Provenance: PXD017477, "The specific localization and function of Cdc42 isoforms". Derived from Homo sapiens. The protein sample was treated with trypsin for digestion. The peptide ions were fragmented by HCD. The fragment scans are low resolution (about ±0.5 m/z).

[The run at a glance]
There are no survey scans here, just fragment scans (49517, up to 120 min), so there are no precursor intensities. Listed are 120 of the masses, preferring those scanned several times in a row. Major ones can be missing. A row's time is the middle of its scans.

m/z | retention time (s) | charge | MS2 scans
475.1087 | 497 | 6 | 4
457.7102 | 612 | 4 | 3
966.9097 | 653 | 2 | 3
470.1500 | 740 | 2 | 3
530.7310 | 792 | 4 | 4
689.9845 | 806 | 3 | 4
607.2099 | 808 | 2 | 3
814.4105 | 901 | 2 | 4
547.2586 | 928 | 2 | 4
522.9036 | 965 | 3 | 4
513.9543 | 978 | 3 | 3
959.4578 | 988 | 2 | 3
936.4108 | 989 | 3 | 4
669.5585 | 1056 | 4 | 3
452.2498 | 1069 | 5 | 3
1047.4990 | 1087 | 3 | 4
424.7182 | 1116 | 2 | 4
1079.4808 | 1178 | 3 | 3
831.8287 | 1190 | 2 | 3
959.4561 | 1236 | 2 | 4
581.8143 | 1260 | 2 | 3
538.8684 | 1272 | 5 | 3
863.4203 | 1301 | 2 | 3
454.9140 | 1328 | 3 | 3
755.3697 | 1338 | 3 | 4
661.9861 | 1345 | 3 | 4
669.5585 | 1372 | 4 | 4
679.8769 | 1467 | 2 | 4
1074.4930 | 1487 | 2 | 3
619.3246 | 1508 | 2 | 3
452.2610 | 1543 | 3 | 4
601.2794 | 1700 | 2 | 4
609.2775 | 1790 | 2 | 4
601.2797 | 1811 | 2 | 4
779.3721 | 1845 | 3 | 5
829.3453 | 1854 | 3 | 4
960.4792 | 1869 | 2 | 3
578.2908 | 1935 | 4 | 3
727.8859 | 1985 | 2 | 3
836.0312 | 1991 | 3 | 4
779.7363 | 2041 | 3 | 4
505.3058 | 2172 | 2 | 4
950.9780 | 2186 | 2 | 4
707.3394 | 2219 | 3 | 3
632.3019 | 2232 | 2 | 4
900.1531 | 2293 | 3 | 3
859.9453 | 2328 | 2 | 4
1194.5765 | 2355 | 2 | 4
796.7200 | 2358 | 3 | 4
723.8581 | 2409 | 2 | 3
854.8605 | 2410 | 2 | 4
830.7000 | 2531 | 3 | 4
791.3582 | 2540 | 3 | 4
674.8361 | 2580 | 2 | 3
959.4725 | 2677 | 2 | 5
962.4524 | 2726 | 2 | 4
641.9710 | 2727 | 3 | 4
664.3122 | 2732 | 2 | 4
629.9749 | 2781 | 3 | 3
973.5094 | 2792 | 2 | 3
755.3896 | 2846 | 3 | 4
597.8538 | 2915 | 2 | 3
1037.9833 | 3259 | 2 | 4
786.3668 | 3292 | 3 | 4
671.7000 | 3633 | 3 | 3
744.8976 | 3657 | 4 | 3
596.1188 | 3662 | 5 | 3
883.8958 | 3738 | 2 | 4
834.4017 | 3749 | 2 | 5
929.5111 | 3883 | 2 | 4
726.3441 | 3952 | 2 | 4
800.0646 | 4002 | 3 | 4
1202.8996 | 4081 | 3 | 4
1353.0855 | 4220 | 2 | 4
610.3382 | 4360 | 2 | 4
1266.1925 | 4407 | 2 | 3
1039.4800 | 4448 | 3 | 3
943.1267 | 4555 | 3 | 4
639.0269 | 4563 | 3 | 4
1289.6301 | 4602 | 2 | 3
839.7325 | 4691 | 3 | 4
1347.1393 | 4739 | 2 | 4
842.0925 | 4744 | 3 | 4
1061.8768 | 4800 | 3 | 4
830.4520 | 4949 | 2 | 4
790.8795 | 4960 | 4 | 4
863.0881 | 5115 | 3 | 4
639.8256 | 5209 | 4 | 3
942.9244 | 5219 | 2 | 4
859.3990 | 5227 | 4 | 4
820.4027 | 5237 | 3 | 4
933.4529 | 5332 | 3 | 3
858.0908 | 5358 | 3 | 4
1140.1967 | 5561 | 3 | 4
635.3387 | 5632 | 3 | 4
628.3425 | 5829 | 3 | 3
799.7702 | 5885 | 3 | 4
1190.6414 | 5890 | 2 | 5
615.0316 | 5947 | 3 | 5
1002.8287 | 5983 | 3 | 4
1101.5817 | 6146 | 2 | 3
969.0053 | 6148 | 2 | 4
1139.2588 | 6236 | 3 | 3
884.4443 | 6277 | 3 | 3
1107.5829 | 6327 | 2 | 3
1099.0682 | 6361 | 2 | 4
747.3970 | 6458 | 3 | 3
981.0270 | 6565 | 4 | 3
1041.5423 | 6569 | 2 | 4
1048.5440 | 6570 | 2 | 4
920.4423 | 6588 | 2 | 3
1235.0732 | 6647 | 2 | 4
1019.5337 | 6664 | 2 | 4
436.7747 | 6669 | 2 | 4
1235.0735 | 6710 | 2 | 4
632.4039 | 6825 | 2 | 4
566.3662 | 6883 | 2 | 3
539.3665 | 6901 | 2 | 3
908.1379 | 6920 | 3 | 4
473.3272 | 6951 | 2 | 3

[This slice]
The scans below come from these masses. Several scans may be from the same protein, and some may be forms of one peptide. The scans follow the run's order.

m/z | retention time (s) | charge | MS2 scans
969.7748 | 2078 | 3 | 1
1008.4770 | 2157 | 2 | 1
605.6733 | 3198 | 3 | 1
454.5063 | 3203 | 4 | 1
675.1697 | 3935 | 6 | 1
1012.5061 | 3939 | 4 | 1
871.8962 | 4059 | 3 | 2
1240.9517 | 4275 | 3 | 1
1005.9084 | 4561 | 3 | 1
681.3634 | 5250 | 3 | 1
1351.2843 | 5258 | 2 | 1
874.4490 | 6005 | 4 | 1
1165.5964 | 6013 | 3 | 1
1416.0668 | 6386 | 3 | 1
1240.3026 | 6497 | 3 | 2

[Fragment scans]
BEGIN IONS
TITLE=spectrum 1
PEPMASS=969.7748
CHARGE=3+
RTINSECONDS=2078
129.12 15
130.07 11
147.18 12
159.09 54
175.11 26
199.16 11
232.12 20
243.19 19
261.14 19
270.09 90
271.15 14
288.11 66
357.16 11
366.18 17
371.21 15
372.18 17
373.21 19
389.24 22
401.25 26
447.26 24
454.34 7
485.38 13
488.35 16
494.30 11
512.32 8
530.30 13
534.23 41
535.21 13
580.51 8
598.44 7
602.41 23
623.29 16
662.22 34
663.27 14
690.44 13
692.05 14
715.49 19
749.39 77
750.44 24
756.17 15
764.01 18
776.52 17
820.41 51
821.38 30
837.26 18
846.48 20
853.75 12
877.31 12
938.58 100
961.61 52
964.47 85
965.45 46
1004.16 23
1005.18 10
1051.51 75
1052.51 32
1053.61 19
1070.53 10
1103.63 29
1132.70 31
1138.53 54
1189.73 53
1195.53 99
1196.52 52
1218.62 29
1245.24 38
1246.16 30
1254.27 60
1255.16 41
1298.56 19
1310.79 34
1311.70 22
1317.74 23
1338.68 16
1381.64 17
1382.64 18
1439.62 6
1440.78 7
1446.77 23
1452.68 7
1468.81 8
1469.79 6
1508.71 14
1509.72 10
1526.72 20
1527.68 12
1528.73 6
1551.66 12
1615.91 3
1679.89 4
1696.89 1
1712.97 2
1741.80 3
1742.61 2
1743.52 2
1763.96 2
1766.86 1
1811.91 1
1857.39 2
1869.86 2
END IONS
Rank 1: SSLLENGTVHQGDTSWGSSGSASQSSQGR (secure)
Source protein: Cdc42 effector protein 3 (CDC42EP3, Q9UKI2)
Assignments: 147.18 (a2), 159.09 (imm(W)), 175.11 (y1 or b2), 232.12 (y2), 270.09 (b3-H2O), 288.11 (b3), 401.25 (b4), 447.26 (y4), 454.34 (y9++), 512.32 (b5-H2O), 530.30 (b5), 534.23 (y5), 535.21 (y5 13C), 598.44 (y13++), 662.22 (y6), 663.27 (y6 13C), 749.39 (y7), 750.44 (y7 13C), 764.01 (b15++), 776.52 (y16-H2O++), 820.41 (y8), 821.38 (y8 13C), 964.47 (y10), 965.45 (y10 13C), 1004.16 (y20++), 1051.51 (y11), 1052.51 (y11 13C), 1132.70 (y23++), 1138.53 (y12), 1189.73 (y24++), 1195.53 (y13), 1196.52 (y13 13C), 1245.24 (y25-H2O++), 1254.27 (y25++), 1310.79 (y26++), 1338.68 (b13), 1381.64 (y14), 1439.62 (b14), 1440.78 (b14 13C), 1468.81 (y15), 1469.79 (y15 13C), 1508.71 (b15-H2O), 1509.72 (b15-H2O 13C), 1526.72 (b15), 1527.68 (b15 13C), 1551.66 (y16-H2O), 1741.80 (y18), 1742.61 (y18 13C), 1869.86 (y19)

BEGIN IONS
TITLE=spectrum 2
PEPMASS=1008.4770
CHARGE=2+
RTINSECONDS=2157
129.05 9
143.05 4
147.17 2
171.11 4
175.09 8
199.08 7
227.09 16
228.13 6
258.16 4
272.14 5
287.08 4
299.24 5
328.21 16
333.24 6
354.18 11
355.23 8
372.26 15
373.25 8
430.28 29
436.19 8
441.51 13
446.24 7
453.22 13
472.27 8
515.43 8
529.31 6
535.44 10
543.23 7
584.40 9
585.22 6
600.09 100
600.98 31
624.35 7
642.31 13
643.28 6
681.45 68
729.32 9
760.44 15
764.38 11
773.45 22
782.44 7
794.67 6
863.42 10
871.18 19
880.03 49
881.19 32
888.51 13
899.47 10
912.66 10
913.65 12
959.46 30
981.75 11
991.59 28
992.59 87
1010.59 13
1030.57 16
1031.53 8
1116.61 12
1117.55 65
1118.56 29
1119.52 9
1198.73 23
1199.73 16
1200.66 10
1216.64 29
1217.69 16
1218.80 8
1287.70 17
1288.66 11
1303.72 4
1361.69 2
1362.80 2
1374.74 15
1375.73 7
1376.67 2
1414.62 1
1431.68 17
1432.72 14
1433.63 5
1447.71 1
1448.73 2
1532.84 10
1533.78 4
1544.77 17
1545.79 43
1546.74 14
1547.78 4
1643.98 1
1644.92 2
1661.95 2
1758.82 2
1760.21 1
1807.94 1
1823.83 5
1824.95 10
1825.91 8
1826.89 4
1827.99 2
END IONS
Rank 1: GAEPETGSAVSAAQCQVGPTR (probable)
Source protein: Translation initiation factor eIF2B subunit delta (EIF2B4, Q9UI10)
Assignments: 129.05 (b2), 175.09 (y1), 373.25 (y3), 430.28 (y4), 529.31 (y5), 600.09 (y12-H2O++), 624.35 (b7-H2O), 642.31 (b7), 643.28 (b7 13C), 729.32 (b8), 760.44 (y7), 782.44 (b9-H2O), 880.03 (y18++), 888.51 (y8), 899.47 (b10), 959.46 (y9), 1030.57 (y10), 1031.53 (y10 13C), 1117.55 (y11), 1118.56 (y11 13C), 1198.73 (y12-H2O), 1199.73 (y12-H2O 13C), 1216.64 (y12), 1217.69 (y12 13C), 1287.70 (y13), 1288.66 (y13 13C), 1374.74 (y14), 1375.73 (y14 13C), 1431.68 (y15), 1432.72 (y15 13C), 1532.84 (y16), 1533.78 (y16 13C), 1644.92 (y17-NH3), 1758.82 (y18), 1823.83 (b20-H2O)

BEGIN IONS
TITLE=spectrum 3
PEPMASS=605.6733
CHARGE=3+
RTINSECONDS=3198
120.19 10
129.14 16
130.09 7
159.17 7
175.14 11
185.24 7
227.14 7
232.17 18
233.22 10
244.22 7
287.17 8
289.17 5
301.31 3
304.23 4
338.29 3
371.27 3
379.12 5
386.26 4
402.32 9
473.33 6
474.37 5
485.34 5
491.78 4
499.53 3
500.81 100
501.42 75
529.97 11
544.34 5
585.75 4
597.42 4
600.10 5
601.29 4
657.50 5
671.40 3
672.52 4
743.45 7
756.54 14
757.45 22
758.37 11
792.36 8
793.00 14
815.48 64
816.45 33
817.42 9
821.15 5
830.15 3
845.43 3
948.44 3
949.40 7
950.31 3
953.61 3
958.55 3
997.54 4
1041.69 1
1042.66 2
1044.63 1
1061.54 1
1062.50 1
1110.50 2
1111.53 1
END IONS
Rank 1: FRVVVVDSRPWLEGR (secure)
Source protein: Translation initiation factor eIF2B subunit delta (EIF2B4, Q9UI10)
Assignments: 120.19 (imm(F)), 159.17 (imm(W)), 175.14 (y1), 232.17 (y2), 287.17 (b2-NH3), 301.31 (b5++), 304.23 (b2), 485.34 (b4-NH3), 500.81 (y8++), 529.97 (b9++), 657.50 (y11++), 671.40 (b11++), 672.52 (a6), 756.54 (y13++), 757.45 (y6), 758.37 (y6 13C), 792.36 (b13++), 815.48 (b7), 816.45 (b7 13C), 821.15 (b14++)

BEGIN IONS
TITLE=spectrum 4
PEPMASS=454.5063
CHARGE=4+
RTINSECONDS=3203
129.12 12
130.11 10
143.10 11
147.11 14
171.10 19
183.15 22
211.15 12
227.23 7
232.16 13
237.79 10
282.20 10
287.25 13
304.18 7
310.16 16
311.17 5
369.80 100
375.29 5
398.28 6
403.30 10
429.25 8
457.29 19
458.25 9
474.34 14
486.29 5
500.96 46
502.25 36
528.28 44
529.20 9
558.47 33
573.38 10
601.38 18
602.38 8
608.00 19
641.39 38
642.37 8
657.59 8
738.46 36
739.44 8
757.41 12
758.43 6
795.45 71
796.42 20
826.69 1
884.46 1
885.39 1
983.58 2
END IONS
The same neutral mass as scan 3, at another charge and at about the same time. The peaks in common include scan 3's b2, y2, y6, y8++ and y11++.
Rank 1: FRVVVVDSRPWLEGR (secure)
Source protein: Translation initiation factor eIF2B subunit delta (EIF2B4, Q9UI10)
Assignments: 232.16 (y2), 237.79 (y4++), 287.25 (b2-NH3), 304.18 (b2), 375.29 (a3), 403.30 (b3), 457.29 (y7++ or y4-NH3), 474.34 (y4 or a4), 500.96 (y8++), 502.25 (b4), 558.47 (y9++), 573.38 (a5), 601.38 (b5), 602.38 (b5 13C), 608.00 (y10++), 657.59 (y11++), 757.41 (y6), 758.43 (y6 13C), 884.46 (b8-H2O)

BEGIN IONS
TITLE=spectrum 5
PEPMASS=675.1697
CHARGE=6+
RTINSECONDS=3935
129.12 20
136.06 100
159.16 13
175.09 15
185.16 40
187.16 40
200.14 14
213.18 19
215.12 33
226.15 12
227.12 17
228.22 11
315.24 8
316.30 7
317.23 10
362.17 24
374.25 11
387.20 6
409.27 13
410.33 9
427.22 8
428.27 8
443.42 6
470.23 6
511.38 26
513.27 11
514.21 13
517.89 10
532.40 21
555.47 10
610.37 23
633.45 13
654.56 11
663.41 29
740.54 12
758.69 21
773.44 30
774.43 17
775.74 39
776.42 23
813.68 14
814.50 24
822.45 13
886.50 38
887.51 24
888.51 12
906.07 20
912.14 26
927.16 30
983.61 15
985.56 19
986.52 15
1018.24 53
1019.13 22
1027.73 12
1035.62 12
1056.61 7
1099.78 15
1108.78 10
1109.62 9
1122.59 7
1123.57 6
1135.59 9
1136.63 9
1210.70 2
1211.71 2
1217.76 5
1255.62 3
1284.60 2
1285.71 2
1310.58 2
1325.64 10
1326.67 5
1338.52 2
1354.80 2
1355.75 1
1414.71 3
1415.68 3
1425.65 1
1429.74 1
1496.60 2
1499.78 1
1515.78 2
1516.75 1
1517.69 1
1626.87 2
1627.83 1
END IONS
Rank 1: LVNTISWHHEHGSQPELSYLMASGSNNAVIYVHNLK (secure)
Source protein: Gem-associated protein 5 (GEMIN5, Q8TEQ6)
Assignments: 129.12 (y1-H2O), 136.06 (imm(Y)), 159.16 (imm(W)), 185.16 (a2), 213.18 (b2), 215.12 (b4++), 374.25 (y3), 387.20 (y6++), 428.27 (b4), 511.38 (y4), 610.37 (y5), 758.69 (y14++), 773.44 (y6), 774.43 (y6 13C), 814.50 (b7), 886.50 (y7), 887.51 (y7 13C), 927.16 (b16++), 983.61 (b17++), 985.56 (y8), 986.52 (y8 13C), 1018.24 (b18-H2O++), 1056.61 (y9), 1099.78 (b19-H2O++), 1108.78 (b19++), 1210.70 (y22++), 1217.76 (b10), 1284.60 (y11), 1415.68 (y26++), 1515.78 (y14), 1516.75 (y14 13C), 1626.87 (b14), 1627.83 (b14 13C)

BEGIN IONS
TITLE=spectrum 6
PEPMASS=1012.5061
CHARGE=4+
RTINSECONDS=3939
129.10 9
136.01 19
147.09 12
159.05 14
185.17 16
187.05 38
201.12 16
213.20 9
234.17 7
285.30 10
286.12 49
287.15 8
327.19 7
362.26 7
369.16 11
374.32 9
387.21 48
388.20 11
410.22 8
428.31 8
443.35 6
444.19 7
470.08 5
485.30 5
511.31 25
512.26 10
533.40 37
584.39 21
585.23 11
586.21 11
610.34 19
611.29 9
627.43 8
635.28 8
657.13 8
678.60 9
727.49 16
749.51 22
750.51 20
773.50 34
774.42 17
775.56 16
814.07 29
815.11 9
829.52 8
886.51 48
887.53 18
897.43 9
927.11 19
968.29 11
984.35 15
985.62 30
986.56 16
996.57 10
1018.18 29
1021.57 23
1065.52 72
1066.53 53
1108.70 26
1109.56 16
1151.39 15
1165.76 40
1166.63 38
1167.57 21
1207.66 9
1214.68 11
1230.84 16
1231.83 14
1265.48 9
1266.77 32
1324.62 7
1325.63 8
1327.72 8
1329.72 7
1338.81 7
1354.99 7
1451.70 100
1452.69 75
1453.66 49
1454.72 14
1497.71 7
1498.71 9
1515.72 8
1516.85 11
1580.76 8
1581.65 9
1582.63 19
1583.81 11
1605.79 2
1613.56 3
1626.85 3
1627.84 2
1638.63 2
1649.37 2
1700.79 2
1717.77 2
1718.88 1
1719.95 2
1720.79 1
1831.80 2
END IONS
Rank 1: LVNTISWHHEHGSQPELSYLMASGSNNAVIYVHNLK as its M+1 isotope (probable)
Source protein: Gem-associated protein 5 (GEMIN5, Q8TEQ6)
Assignments: 129.10 (y1-H2O), 136.01 (imm(Y)), 147.09 (y1), 159.05 (imm(W)), 185.17 (a2), 213.20 (b2), 327.19 (b3), 374.32 (y3), 387.21 (y6++), 410.22 (b4-H2O), 428.31 (b4), 511.31 (y4), 512.26 (y4 13C), 610.34 (y5), 611.29 (y5 13C), 773.50 (y6), 774.42 (y6 13C), 814.07 (b14++), 886.51 (y7), 887.53 (y7 13C), 927.11 (b16++), 985.62 (y8), 986.56 (y8 13C), 1018.18 (b18-H2O++), 1108.70 (b19++), 1230.84 (b21++), 1497.71 (y14-H2O), 1498.71 (b13), 1515.72 (y14), 1580.76 (b29++), 1626.85 (b14), 1627.84 (b14 13C)

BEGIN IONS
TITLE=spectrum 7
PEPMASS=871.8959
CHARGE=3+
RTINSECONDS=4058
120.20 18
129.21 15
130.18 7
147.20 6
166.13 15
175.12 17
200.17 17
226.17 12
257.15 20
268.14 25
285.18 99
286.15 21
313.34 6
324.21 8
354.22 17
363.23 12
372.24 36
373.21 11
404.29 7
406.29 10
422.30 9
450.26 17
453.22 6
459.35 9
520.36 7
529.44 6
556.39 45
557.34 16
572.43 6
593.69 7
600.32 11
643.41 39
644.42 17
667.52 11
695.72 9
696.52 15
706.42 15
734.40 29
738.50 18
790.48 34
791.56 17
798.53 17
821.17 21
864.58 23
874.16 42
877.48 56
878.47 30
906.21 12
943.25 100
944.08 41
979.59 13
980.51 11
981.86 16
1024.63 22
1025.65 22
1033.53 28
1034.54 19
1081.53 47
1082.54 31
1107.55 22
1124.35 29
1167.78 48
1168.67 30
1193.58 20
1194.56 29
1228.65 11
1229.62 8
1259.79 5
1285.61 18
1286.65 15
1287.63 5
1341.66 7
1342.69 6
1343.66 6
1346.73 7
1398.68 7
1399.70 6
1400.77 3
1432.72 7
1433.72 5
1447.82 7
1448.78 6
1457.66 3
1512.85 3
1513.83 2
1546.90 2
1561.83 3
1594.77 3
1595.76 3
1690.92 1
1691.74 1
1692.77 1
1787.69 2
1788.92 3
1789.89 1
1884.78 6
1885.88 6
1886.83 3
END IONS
Rank 1: unidentified

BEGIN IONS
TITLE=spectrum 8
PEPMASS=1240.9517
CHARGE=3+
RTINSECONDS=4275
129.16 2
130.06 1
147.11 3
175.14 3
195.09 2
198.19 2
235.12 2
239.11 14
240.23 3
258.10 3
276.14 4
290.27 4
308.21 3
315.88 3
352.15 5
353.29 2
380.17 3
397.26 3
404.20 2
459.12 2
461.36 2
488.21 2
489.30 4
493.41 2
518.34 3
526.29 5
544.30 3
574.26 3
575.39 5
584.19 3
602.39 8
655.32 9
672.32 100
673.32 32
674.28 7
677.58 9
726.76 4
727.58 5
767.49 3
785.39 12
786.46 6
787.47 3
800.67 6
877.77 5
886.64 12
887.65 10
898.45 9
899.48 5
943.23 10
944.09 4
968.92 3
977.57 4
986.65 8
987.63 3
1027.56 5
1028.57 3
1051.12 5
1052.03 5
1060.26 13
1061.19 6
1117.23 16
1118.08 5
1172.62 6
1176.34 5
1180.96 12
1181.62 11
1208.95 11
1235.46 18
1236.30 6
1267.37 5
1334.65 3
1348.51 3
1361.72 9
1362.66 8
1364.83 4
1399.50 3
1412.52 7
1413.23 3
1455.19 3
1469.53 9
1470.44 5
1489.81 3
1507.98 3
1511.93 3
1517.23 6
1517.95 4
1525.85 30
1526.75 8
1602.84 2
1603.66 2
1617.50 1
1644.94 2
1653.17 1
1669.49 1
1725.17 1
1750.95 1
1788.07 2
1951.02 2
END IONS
Rank 1: HTIHIGKEGQHDVFGDISFLQGNYELLPGNQEK (secure)
Source protein: Cdc42 effector protein 3 (CDC42EP3, Q9UKI2)
Assignments: 147.11 (y1), 239.11 (b2), 258.10 (y2-H2O), 276.14 (y2), 352.15 (b3), 404.20 (y3), 489.30 (b4), 518.34 (y4), 575.39 (y5), 602.39 (b5), 655.32 (y6-NH3), 672.32 (y6), 673.32 (y6 13C), 677.58 (b12++), 767.49 (y7-H2O), 785.39 (y7), 786.46 (y7 13C), 886.64 (b16++), 898.45 (y8), 943.23 (b17++), 977.57 (b18-H2O++), 986.65 (b18++), 1027.56 (y9), 1028.57 (y9 13C), 1051.12 (b19-H2O++), 1060.26 (b19++), 1172.62 (y10-H2O), 1180.96 (b21++), 1208.95 (b22++), 1361.72 (y12), 1362.66 (y12 13C), 1489.81 (y13), 1602.84 (y14), 1603.66 (y14 13C)

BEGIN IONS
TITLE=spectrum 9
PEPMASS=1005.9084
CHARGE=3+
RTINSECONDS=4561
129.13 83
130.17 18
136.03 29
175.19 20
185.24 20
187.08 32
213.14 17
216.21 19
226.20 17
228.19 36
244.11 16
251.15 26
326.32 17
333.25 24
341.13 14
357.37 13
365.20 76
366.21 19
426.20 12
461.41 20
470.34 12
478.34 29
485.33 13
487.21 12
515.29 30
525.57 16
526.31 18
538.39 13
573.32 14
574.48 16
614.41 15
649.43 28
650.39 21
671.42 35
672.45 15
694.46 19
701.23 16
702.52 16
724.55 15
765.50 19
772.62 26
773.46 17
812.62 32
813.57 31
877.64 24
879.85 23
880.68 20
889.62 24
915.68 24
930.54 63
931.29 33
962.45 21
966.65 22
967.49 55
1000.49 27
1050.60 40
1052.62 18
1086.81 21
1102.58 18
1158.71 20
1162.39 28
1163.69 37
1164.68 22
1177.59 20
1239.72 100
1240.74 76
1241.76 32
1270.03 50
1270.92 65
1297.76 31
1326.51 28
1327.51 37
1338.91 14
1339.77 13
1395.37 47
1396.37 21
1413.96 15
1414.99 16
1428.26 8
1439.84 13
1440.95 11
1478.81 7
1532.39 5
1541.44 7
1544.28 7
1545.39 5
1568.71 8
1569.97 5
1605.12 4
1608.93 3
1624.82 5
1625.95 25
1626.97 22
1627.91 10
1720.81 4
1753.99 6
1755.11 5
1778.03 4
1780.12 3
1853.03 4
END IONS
Rank 1: VQHITDATLAIVKGETVPLDVLQIKGEK (secure)
Source protein: Acylglycerol kinase, mitochondrial (AGK, Q53H12)
Assignments: 129.13 (y1-H2O), 228.19 (b2), 333.25 (y3), 365.20 (b3), 366.21 (b3 13C), 461.41 (y4), 478.34 (b4), 515.29 (y9++), 574.48 (y5), 694.46 (b6), 702.52 (y6), 724.55 (b14++), 765.50 (b7), 877.64 (y16++), 930.54 (y26+++), 962.45 (b9-NH3), 1050.60 (b10), 1163.69 (b11), 1164.68 (b11 13C), 1239.72 (y11), 1240.74 (y11 13C), 1270.03 (y24++), 1326.51 (y25++), 1338.91 (y12), 1339.77 (y12 13C), 1439.84 (y13), 1440.95 (y13 13C), 1608.93 (y15-NH3), 1625.95 (y15), 1626.97 (y15 13C), 1753.99 (y16), 1755.11 (y16 13C), 1853.03 (y17)

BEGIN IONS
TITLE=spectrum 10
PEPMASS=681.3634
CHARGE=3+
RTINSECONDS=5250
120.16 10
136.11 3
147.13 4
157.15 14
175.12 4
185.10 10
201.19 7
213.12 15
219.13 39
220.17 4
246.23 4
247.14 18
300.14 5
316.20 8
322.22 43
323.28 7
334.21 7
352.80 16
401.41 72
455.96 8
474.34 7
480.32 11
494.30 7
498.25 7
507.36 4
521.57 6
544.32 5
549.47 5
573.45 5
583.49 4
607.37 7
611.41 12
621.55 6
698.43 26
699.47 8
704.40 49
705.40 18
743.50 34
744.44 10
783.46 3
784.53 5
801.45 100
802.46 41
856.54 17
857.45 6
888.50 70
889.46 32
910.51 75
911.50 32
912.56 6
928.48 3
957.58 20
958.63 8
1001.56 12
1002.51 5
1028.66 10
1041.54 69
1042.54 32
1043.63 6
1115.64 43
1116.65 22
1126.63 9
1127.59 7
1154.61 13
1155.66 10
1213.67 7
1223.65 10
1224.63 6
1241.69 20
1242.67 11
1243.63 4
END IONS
Rank 1: LRDILSPDMISPPLGDFR (secure)
Source protein: Cdc42 effector protein 3 (CDC42EP3, Q9UKI2)
Assignments: 120.16 (imm(F)), 157.15 (y1-H2O), 175.12 (y1), 219.13 (y3++), 322.22 (y2), 352.80 (y6++), 401.41 (y7++), 455.96 (b8++), 480.32 (b4-H2O), 494.30 (y4), 498.25 (b4), 521.57 (b9++), 607.37 (y5), 611.41 (b5), 621.55 (b11++), 698.43 (b6), 699.47 (b6 13C), 704.40 (y6), 705.40 (y6 13C), 783.46 (y7-H2O), 801.45 (y7), 802.46 (y7 13C), 888.50 (y8), 889.46 (y8 13C), 910.51 (b8), 911.50 (b8 13C), 1001.56 (y9), 1002.51 (y9 13C), 1041.54 (b9), 1042.54 (b9 13C), 1154.61 (b10), 1155.66 (b10 13C), 1223.65 (b11-H2O), 1241.69 (b11), 1242.67 (b11 13C)

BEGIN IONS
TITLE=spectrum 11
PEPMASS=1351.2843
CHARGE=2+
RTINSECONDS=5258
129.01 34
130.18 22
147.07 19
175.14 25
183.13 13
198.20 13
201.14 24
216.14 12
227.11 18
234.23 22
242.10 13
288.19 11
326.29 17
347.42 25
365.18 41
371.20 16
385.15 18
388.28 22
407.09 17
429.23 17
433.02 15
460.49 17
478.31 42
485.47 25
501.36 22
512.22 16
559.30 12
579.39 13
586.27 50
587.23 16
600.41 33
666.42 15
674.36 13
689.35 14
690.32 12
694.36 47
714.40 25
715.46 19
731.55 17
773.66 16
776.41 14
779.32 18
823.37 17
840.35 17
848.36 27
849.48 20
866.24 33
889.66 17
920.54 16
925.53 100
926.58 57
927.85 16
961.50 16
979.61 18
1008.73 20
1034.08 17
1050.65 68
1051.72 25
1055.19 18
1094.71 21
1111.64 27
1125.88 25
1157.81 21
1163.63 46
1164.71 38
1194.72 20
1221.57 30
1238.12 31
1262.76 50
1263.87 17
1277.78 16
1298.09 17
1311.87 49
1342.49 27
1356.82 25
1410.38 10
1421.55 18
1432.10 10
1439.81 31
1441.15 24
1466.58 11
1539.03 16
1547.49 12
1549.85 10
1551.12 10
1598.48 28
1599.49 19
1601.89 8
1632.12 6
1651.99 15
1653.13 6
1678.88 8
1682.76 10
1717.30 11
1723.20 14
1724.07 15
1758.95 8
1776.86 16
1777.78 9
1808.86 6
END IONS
Against scan 9, this peptide measures about 314.15 Da lighter. Recurring here: that scan's b3, b4, b6, b10 and b11. Moved by the same mass: scan 9's y4 to 147.07 (y1 here), y6 to 388.28 (y3 here), y11 to 925.53 (y8 here), y15 to 1311.87 (y12 here), y16 to 1439.81 (y13 here).
Rank 1: VQHITDATLAIVKGETVPLDVLQIK (secure)
Source protein: Acylglycerol kinase, mitochondrial (AGK, Q53H12)
Assignments: 129.01 (y1-H2O), 147.07 (y1), 365.18 (b3), 371.20 (y3-NH3), 388.28 (y3), 478.31 (b4), 501.36 (y4), 579.39 (b5), 600.41 (y5), 666.42 (a6), 694.36 (b6), 715.46 (y6), 848.36 (b8-H2O), 925.53 (y8), 926.58 (y8 13C), 961.50 (b9-H2O), 979.61 (b9), 1050.65 (b10), 1051.72 (b10 13C), 1157.81 (b22++), 1163.63 (b11), 1164.71 (b11 13C), 1238.12 (y23++), 1262.76 (b12), 1263.87 (b12 13C), 1311.87 (y12), 1342.49 (parent-H2O++), 1439.81 (y13), 1539.03 (y14), 1651.99 (y15), 1653.13 (y15 13C), 1758.95 (b17-H2O), 1776.86 (b17), 1777.78 (b17 13C)

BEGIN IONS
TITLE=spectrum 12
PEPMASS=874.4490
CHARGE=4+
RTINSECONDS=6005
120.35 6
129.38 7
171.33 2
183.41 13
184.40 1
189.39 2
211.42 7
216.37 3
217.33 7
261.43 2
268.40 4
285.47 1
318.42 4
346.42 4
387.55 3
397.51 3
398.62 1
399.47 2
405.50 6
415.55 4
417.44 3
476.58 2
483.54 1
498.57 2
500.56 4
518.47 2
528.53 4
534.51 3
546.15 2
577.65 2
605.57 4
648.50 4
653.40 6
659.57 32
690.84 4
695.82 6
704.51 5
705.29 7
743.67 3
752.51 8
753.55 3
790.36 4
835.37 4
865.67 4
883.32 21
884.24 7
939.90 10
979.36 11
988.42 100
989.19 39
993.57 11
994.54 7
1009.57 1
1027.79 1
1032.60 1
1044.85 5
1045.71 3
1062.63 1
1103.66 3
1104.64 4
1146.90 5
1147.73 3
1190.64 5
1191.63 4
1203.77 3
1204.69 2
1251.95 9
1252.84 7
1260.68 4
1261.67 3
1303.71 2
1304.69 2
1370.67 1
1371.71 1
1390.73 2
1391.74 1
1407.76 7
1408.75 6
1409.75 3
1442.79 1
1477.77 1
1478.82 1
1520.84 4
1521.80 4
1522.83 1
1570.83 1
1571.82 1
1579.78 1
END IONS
Rank 1: TDEATFSKIPIGFIPLGETSSLSHTLFAESGNK (secure)
Source protein: Acylglycerol kinase, mitochondrial (AGK, Q53H12)
Assignments: 120.35 (imm(F)), 217.33 (b2), 346.42 (b3), 405.50 (y4), 417.44 (b4), 518.47 (b5), 534.51 (y5), 605.57 (y6), 704.51 (b13++), 865.67 (y8), 883.32 (y17++), 939.90 (y18++), 979.36 (y19-H2O++), 988.42 (y19++), 993.57 (b9), 994.54 (b9 13C), 1103.66 (y10), 1146.90 (y22++), 1190.64 (y11), 1191.63 (y11 13C), 1203.77 (b11), 1204.69 (b11 13C), 1251.95 (y24++), 1260.68 (b12), 1261.67 (b12 13C), 1407.76 (b13), 1408.75 (b13 13C), 1520.84 (b14), 1521.80 (b14 13C)

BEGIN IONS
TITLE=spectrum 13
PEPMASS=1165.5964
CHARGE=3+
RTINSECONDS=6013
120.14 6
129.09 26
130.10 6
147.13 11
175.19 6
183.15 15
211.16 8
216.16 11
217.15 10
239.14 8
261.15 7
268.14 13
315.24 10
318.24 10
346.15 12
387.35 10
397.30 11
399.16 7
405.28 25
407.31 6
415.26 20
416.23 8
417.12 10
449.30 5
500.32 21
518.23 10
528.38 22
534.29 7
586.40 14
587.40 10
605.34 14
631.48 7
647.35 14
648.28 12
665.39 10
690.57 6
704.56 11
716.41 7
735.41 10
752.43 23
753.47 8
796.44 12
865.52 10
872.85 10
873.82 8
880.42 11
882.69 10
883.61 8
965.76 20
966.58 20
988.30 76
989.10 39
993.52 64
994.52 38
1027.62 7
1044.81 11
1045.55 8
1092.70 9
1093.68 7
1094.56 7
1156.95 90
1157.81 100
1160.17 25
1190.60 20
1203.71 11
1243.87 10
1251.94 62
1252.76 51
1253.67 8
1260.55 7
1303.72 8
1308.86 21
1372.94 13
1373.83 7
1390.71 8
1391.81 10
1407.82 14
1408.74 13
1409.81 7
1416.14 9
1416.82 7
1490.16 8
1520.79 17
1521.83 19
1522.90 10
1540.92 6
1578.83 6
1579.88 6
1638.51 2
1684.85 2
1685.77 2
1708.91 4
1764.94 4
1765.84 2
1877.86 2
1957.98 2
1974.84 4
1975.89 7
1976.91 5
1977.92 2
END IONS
The same neutral mass as scan 12, at another charge and at about the same time. Shared peaks include that scan's b14, y4, y5, y6, y8, y11, y19++ and y24++.
Rank 1: TDEATFSKIPIGFIPLGETSSLSHTLFAESGNK (secure)
Source protein: Acylglycerol kinase, mitochondrial (AGK, Q53H12)
Assignments: 120.14 (imm(F)), 129.09 (y1-H2O), 147.13 (y1), 261.15 (y2), 318.24 (y3), 346.15 (b3), 387.35 (y4-H2O), 399.16 (b4-H2O), 405.28 (y4), 417.12 (b4), 500.32 (b5-H2O), 518.23 (b5), 534.29 (y5), 605.34 (y6), 647.35 (b6-H2O), 665.39 (b6), 704.56 (b13++), 735.41 (y7-NH3), 752.43 (y7), 753.47 (y7 13C), 865.52 (y8), 872.85 (y25+++), 880.42 (b8), 966.58 (y9), 988.30 (y19++), 993.52 (b9), 994.52 (b9 13C), 1190.60 (y11), 1203.71 (b11), 1251.94 (y24++), 1303.72 (y12), 1407.82 (b13), 1408.74 (b13 13C), 1416.14 (y27++), 1520.79 (b14), 1521.83 (b14 13C), 1578.83 (y15), 1579.88 (y15 13C), 1764.94 (y17), 1765.84 (y17 13C), 1877.86 (y18), 1957.98 (y19-NH3)

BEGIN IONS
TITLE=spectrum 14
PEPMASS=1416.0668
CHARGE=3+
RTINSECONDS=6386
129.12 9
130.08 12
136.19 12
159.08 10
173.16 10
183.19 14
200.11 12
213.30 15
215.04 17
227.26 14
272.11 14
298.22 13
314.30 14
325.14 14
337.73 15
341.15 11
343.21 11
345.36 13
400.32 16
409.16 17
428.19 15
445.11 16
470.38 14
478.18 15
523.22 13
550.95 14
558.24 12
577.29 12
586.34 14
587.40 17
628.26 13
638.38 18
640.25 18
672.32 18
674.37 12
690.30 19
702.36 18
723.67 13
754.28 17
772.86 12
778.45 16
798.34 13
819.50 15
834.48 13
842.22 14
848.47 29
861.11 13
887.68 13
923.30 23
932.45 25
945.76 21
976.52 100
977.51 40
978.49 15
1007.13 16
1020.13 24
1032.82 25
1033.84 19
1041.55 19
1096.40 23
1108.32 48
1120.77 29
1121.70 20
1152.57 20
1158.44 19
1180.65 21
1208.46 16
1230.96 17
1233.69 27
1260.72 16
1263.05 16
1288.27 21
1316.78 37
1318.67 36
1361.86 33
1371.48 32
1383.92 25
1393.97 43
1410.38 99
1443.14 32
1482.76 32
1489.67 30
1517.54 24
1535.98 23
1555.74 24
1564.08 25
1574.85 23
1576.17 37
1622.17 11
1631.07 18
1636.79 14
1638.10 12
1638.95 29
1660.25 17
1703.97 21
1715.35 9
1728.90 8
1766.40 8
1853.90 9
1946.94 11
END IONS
Rank 1: RLASYWAQPQDALSQEVSPEVWKDVQLSTIELSITTR as its M+1 isotope (probable); alternatively RLASYWAQPQDALSQ(deam)EVSPEVWKDVQLSTIELSITTR (outside chance)
Source protein: Acylglycerol kinase, mitochondrial (AGK, Q53H12)
Assignments for the first candidate: 129.12 (a1), 136.19 (imm(Y)), 159.08 (imm(W)), 341.15 (b3), 400.32 (a4), 428.19 (b4), 577.29 (y5), 690.30 (y6), 819.50 (y7), 848.47 (b7), 932.45 (y8), 945.76 (y16++), 976.52 (b8), 977.51 (b8 13C), 1007.13 (b18-H2O++), 1108.32 (y19++), 1120.77 (y10), 1121.70 (y10 13C), 1233.69 (y11), 1316.78 (b11), 1361.86 (y12), 1443.14 (b25++), 1482.76 (b13-H2O), 1576.17 (y14), 1703.97 (y15)

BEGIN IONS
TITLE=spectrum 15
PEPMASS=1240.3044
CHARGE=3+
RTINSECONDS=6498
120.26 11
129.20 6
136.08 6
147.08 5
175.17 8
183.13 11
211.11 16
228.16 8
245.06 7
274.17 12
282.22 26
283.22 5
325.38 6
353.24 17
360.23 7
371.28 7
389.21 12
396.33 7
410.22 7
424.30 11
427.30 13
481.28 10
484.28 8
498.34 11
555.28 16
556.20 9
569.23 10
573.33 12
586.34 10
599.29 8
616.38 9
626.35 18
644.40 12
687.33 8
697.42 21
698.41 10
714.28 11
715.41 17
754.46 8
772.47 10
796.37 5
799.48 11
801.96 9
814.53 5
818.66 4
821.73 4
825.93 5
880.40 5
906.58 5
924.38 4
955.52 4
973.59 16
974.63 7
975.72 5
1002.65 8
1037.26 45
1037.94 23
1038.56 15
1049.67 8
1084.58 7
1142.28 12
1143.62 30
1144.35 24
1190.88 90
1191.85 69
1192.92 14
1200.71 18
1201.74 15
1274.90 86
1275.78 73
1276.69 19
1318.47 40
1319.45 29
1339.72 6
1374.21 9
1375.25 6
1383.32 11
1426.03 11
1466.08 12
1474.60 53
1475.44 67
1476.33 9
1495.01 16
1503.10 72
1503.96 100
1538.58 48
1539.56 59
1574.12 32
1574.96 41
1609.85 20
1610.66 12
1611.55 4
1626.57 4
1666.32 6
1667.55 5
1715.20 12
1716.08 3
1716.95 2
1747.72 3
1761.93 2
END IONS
Rank 1: GSFPLAAAGPSQSPAPPLPEEDRMDLNPSFLGIALR (secure)
Source protein: Polyisoprenoid diphosphate/phosphate phosphohydrolase PLPP6 (PLPP6, Q8IY26)
Assignments: 120.26 (imm(F)), 175.17 (y1), 274.17 (b3-H2O), 371.28 (b4-H2O), 389.21 (b4), 484.28 (b5-H2O), 555.28 (b6-H2O), 573.33 (b6), 586.34 (b13++), 616.38 (a7), 626.35 (b7-H2O), 644.40 (b7), 687.33 (a8), 697.42 (b8-H2O), 698.41 (b8-H2O 13C), 715.41 (b8), 754.46 (b9-H2O), 772.47 (b9 or y7-NH3), 801.96 (y14++), 955.52 (y9-H2O), 973.59 (y9), 974.63 (y9 13C), 1037.26 (y18++), 1049.67 (y30+++), 1084.58 (b12), 1142.28 (y20++), 1143.62 (y33+++ or a13), 1190.88 (y21++), 1200.71 (y11), 1201.74 (y11 13C), 1274.90 (y23++), 1318.47 (y24++), 1339.72 (b15), 1426.03 (y26++), 1466.08 (b29++ or y27-NH3++), 1474.60 (y27++), 1503.10 (y28++), 1538.58 (y29++), 1539.56 (b30++), 1574.12 (y30++), 1666.32 (y32++)

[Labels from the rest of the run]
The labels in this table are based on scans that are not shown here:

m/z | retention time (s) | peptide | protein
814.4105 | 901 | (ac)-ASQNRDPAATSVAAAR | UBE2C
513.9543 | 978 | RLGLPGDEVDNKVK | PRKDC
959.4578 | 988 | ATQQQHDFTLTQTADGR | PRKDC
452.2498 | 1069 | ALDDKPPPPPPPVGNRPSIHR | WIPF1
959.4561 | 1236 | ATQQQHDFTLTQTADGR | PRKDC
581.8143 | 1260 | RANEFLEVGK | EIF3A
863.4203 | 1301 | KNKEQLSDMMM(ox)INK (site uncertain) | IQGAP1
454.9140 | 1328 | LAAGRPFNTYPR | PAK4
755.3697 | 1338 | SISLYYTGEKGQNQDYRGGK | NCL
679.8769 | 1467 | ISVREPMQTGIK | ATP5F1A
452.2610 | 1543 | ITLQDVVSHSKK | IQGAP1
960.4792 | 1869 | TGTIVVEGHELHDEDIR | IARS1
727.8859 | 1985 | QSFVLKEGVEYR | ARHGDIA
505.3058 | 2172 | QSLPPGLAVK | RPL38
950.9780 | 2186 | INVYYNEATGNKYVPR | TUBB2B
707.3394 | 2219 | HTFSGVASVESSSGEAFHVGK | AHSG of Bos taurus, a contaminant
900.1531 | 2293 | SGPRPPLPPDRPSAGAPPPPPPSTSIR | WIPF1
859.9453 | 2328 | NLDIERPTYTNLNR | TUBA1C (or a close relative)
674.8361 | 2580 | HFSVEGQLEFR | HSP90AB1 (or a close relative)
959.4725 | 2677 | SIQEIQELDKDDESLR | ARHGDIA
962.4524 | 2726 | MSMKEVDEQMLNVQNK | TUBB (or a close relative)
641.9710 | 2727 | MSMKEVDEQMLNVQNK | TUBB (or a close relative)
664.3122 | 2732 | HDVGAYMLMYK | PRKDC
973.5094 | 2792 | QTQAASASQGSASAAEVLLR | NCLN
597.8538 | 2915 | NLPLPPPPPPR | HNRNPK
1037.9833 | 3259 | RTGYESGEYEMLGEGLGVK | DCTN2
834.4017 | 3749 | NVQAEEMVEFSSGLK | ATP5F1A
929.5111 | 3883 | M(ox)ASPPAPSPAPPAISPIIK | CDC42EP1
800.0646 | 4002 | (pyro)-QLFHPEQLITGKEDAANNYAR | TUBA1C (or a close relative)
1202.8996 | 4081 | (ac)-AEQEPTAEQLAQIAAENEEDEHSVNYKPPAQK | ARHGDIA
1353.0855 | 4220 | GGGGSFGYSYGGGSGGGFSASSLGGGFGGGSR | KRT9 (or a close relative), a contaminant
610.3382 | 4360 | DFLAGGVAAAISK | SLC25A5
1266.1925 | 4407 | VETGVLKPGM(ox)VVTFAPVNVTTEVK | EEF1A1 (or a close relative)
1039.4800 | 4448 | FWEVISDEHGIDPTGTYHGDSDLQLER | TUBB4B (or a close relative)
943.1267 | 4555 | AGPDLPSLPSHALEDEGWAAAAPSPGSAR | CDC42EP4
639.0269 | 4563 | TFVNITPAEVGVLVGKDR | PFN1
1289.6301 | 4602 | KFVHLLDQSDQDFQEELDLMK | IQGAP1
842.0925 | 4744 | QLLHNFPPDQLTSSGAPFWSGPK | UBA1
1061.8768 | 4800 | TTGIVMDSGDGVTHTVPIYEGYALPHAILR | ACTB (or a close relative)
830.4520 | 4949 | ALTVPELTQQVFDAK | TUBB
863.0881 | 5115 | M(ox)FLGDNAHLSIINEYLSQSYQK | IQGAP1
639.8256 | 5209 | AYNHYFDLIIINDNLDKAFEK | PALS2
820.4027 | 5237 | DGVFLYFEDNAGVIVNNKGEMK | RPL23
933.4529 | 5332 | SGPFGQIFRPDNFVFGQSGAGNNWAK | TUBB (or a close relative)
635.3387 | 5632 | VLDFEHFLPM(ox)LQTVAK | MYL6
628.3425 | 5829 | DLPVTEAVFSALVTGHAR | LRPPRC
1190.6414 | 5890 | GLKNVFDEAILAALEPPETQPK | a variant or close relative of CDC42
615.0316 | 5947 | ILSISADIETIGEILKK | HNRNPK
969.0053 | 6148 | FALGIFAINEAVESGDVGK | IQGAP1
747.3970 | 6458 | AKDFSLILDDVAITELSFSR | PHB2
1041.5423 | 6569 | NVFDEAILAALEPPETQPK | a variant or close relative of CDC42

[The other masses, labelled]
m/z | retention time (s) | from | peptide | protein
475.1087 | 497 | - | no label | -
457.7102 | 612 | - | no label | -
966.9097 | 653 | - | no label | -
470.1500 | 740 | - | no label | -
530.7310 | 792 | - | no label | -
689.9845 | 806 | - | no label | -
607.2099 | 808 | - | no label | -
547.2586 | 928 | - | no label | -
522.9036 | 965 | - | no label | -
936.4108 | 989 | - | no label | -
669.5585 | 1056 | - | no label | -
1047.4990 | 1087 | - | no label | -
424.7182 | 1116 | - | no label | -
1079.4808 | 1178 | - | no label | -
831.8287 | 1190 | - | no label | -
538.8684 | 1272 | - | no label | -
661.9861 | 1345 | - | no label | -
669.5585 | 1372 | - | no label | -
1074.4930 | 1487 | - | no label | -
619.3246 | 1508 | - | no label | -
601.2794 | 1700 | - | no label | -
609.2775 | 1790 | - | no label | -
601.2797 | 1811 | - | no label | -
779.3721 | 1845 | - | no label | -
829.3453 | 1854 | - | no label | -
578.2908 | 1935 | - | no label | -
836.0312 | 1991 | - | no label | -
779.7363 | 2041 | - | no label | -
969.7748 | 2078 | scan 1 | SSLLENGTVHQGDTSWGSSGSASQSSQGR | CDC42EP3
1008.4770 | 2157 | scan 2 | GAEPETGSAVSAAQCQVGPTR | EIF2B4
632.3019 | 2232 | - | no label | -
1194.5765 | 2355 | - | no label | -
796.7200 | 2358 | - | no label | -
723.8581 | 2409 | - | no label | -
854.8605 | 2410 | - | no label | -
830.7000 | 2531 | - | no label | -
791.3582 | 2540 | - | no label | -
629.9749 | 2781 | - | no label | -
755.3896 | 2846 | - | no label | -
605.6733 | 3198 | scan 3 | FRVVVVDSRPWLEGR | EIF2B4
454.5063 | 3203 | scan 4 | FRVVVVDSRPWLEGR | EIF2B4
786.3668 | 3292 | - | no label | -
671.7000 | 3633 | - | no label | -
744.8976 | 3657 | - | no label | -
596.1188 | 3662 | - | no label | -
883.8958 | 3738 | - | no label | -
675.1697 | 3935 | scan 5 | LVNTISWHHEHGSQPELSYLMASGSNNAVIYVHNLK | GEMIN5
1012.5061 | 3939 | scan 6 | LVNTISWHHEHGSQPELSYLMASGSNNAVIYVHNLK as its M+1 isotope | GEMIN5
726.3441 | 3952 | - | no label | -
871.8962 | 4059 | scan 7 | no label | -
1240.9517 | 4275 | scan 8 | HTIHIGKEGQHDVFGDISFLQGNYELLPGNQEK | CDC42EP3
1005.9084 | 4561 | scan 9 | VQHITDATLAIVKGETVPLDVLQIKGEK | AGK
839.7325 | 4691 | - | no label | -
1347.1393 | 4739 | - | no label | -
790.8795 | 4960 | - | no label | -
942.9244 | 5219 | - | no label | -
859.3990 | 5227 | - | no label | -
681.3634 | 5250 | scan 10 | LRDILSPDMISPPLGDFR | CDC42EP3
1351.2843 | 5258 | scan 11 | VQHITDATLAIVKGETVPLDVLQIK | AGK
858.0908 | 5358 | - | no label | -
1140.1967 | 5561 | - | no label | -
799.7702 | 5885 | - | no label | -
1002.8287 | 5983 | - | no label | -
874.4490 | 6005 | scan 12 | TDEATFSKIPIGFIPLGETSSLSHTLFAESGNK | AGK
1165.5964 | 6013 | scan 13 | TDEATFSKIPIGFIPLGETSSLSHTLFAESGNK | AGK
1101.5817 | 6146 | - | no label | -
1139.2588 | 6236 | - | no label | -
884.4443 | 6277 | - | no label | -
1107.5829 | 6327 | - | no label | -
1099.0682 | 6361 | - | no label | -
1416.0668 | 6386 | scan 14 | RLASYWAQPQDALSQEVSPEVWKDVQLSTIELSITTR as its M+1 isotope | AGK
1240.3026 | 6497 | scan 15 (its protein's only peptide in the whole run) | GSFPLAAAGPSQSPAPPLPEEDRMDLNPSFLGIALR | PLPP6 (rests on one peptide)
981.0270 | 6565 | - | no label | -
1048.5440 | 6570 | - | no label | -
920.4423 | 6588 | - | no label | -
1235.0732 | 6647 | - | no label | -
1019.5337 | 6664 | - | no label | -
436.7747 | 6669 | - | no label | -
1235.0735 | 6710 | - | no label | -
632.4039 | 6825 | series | likely a PEG-type polymer or detergent, one of a series 44.026 Da apart in neutral mass | -
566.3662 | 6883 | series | likely a PEG-type polymer or detergent, one of a series 44.026 Da apart in neutral mass | -
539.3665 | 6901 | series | likely a PEG-type polymer or detergent, one of a series 44.026 Da apart in neutral mass | -
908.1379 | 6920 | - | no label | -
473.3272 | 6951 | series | likely a PEG-type polymer or detergent, one of a series 44.026 Da apart in neutral mass | -

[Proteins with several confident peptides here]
- Scans 1, 8 and 10: 3 peptides of Cdc42 effector protein 3 (CDC42EP3, Q9UKI2). These scans cover residues 22-72 and 157-185 of its 254 residues.
- Scans 2, 3 and 4: 2 peptides of Translation initiation factor eIF2B subunit delta (EIF2B4, Q9UI10). These scans cover residues 55-75 and 356-370 of its 523 residues.
- Scans 9, 11, 12, 13 and 14: 4 peptides of Acylglycerol kinase, mitochondrial (AGK, Q53H12). These scans cover residues 139-199 and 282-318 of its 422 residues.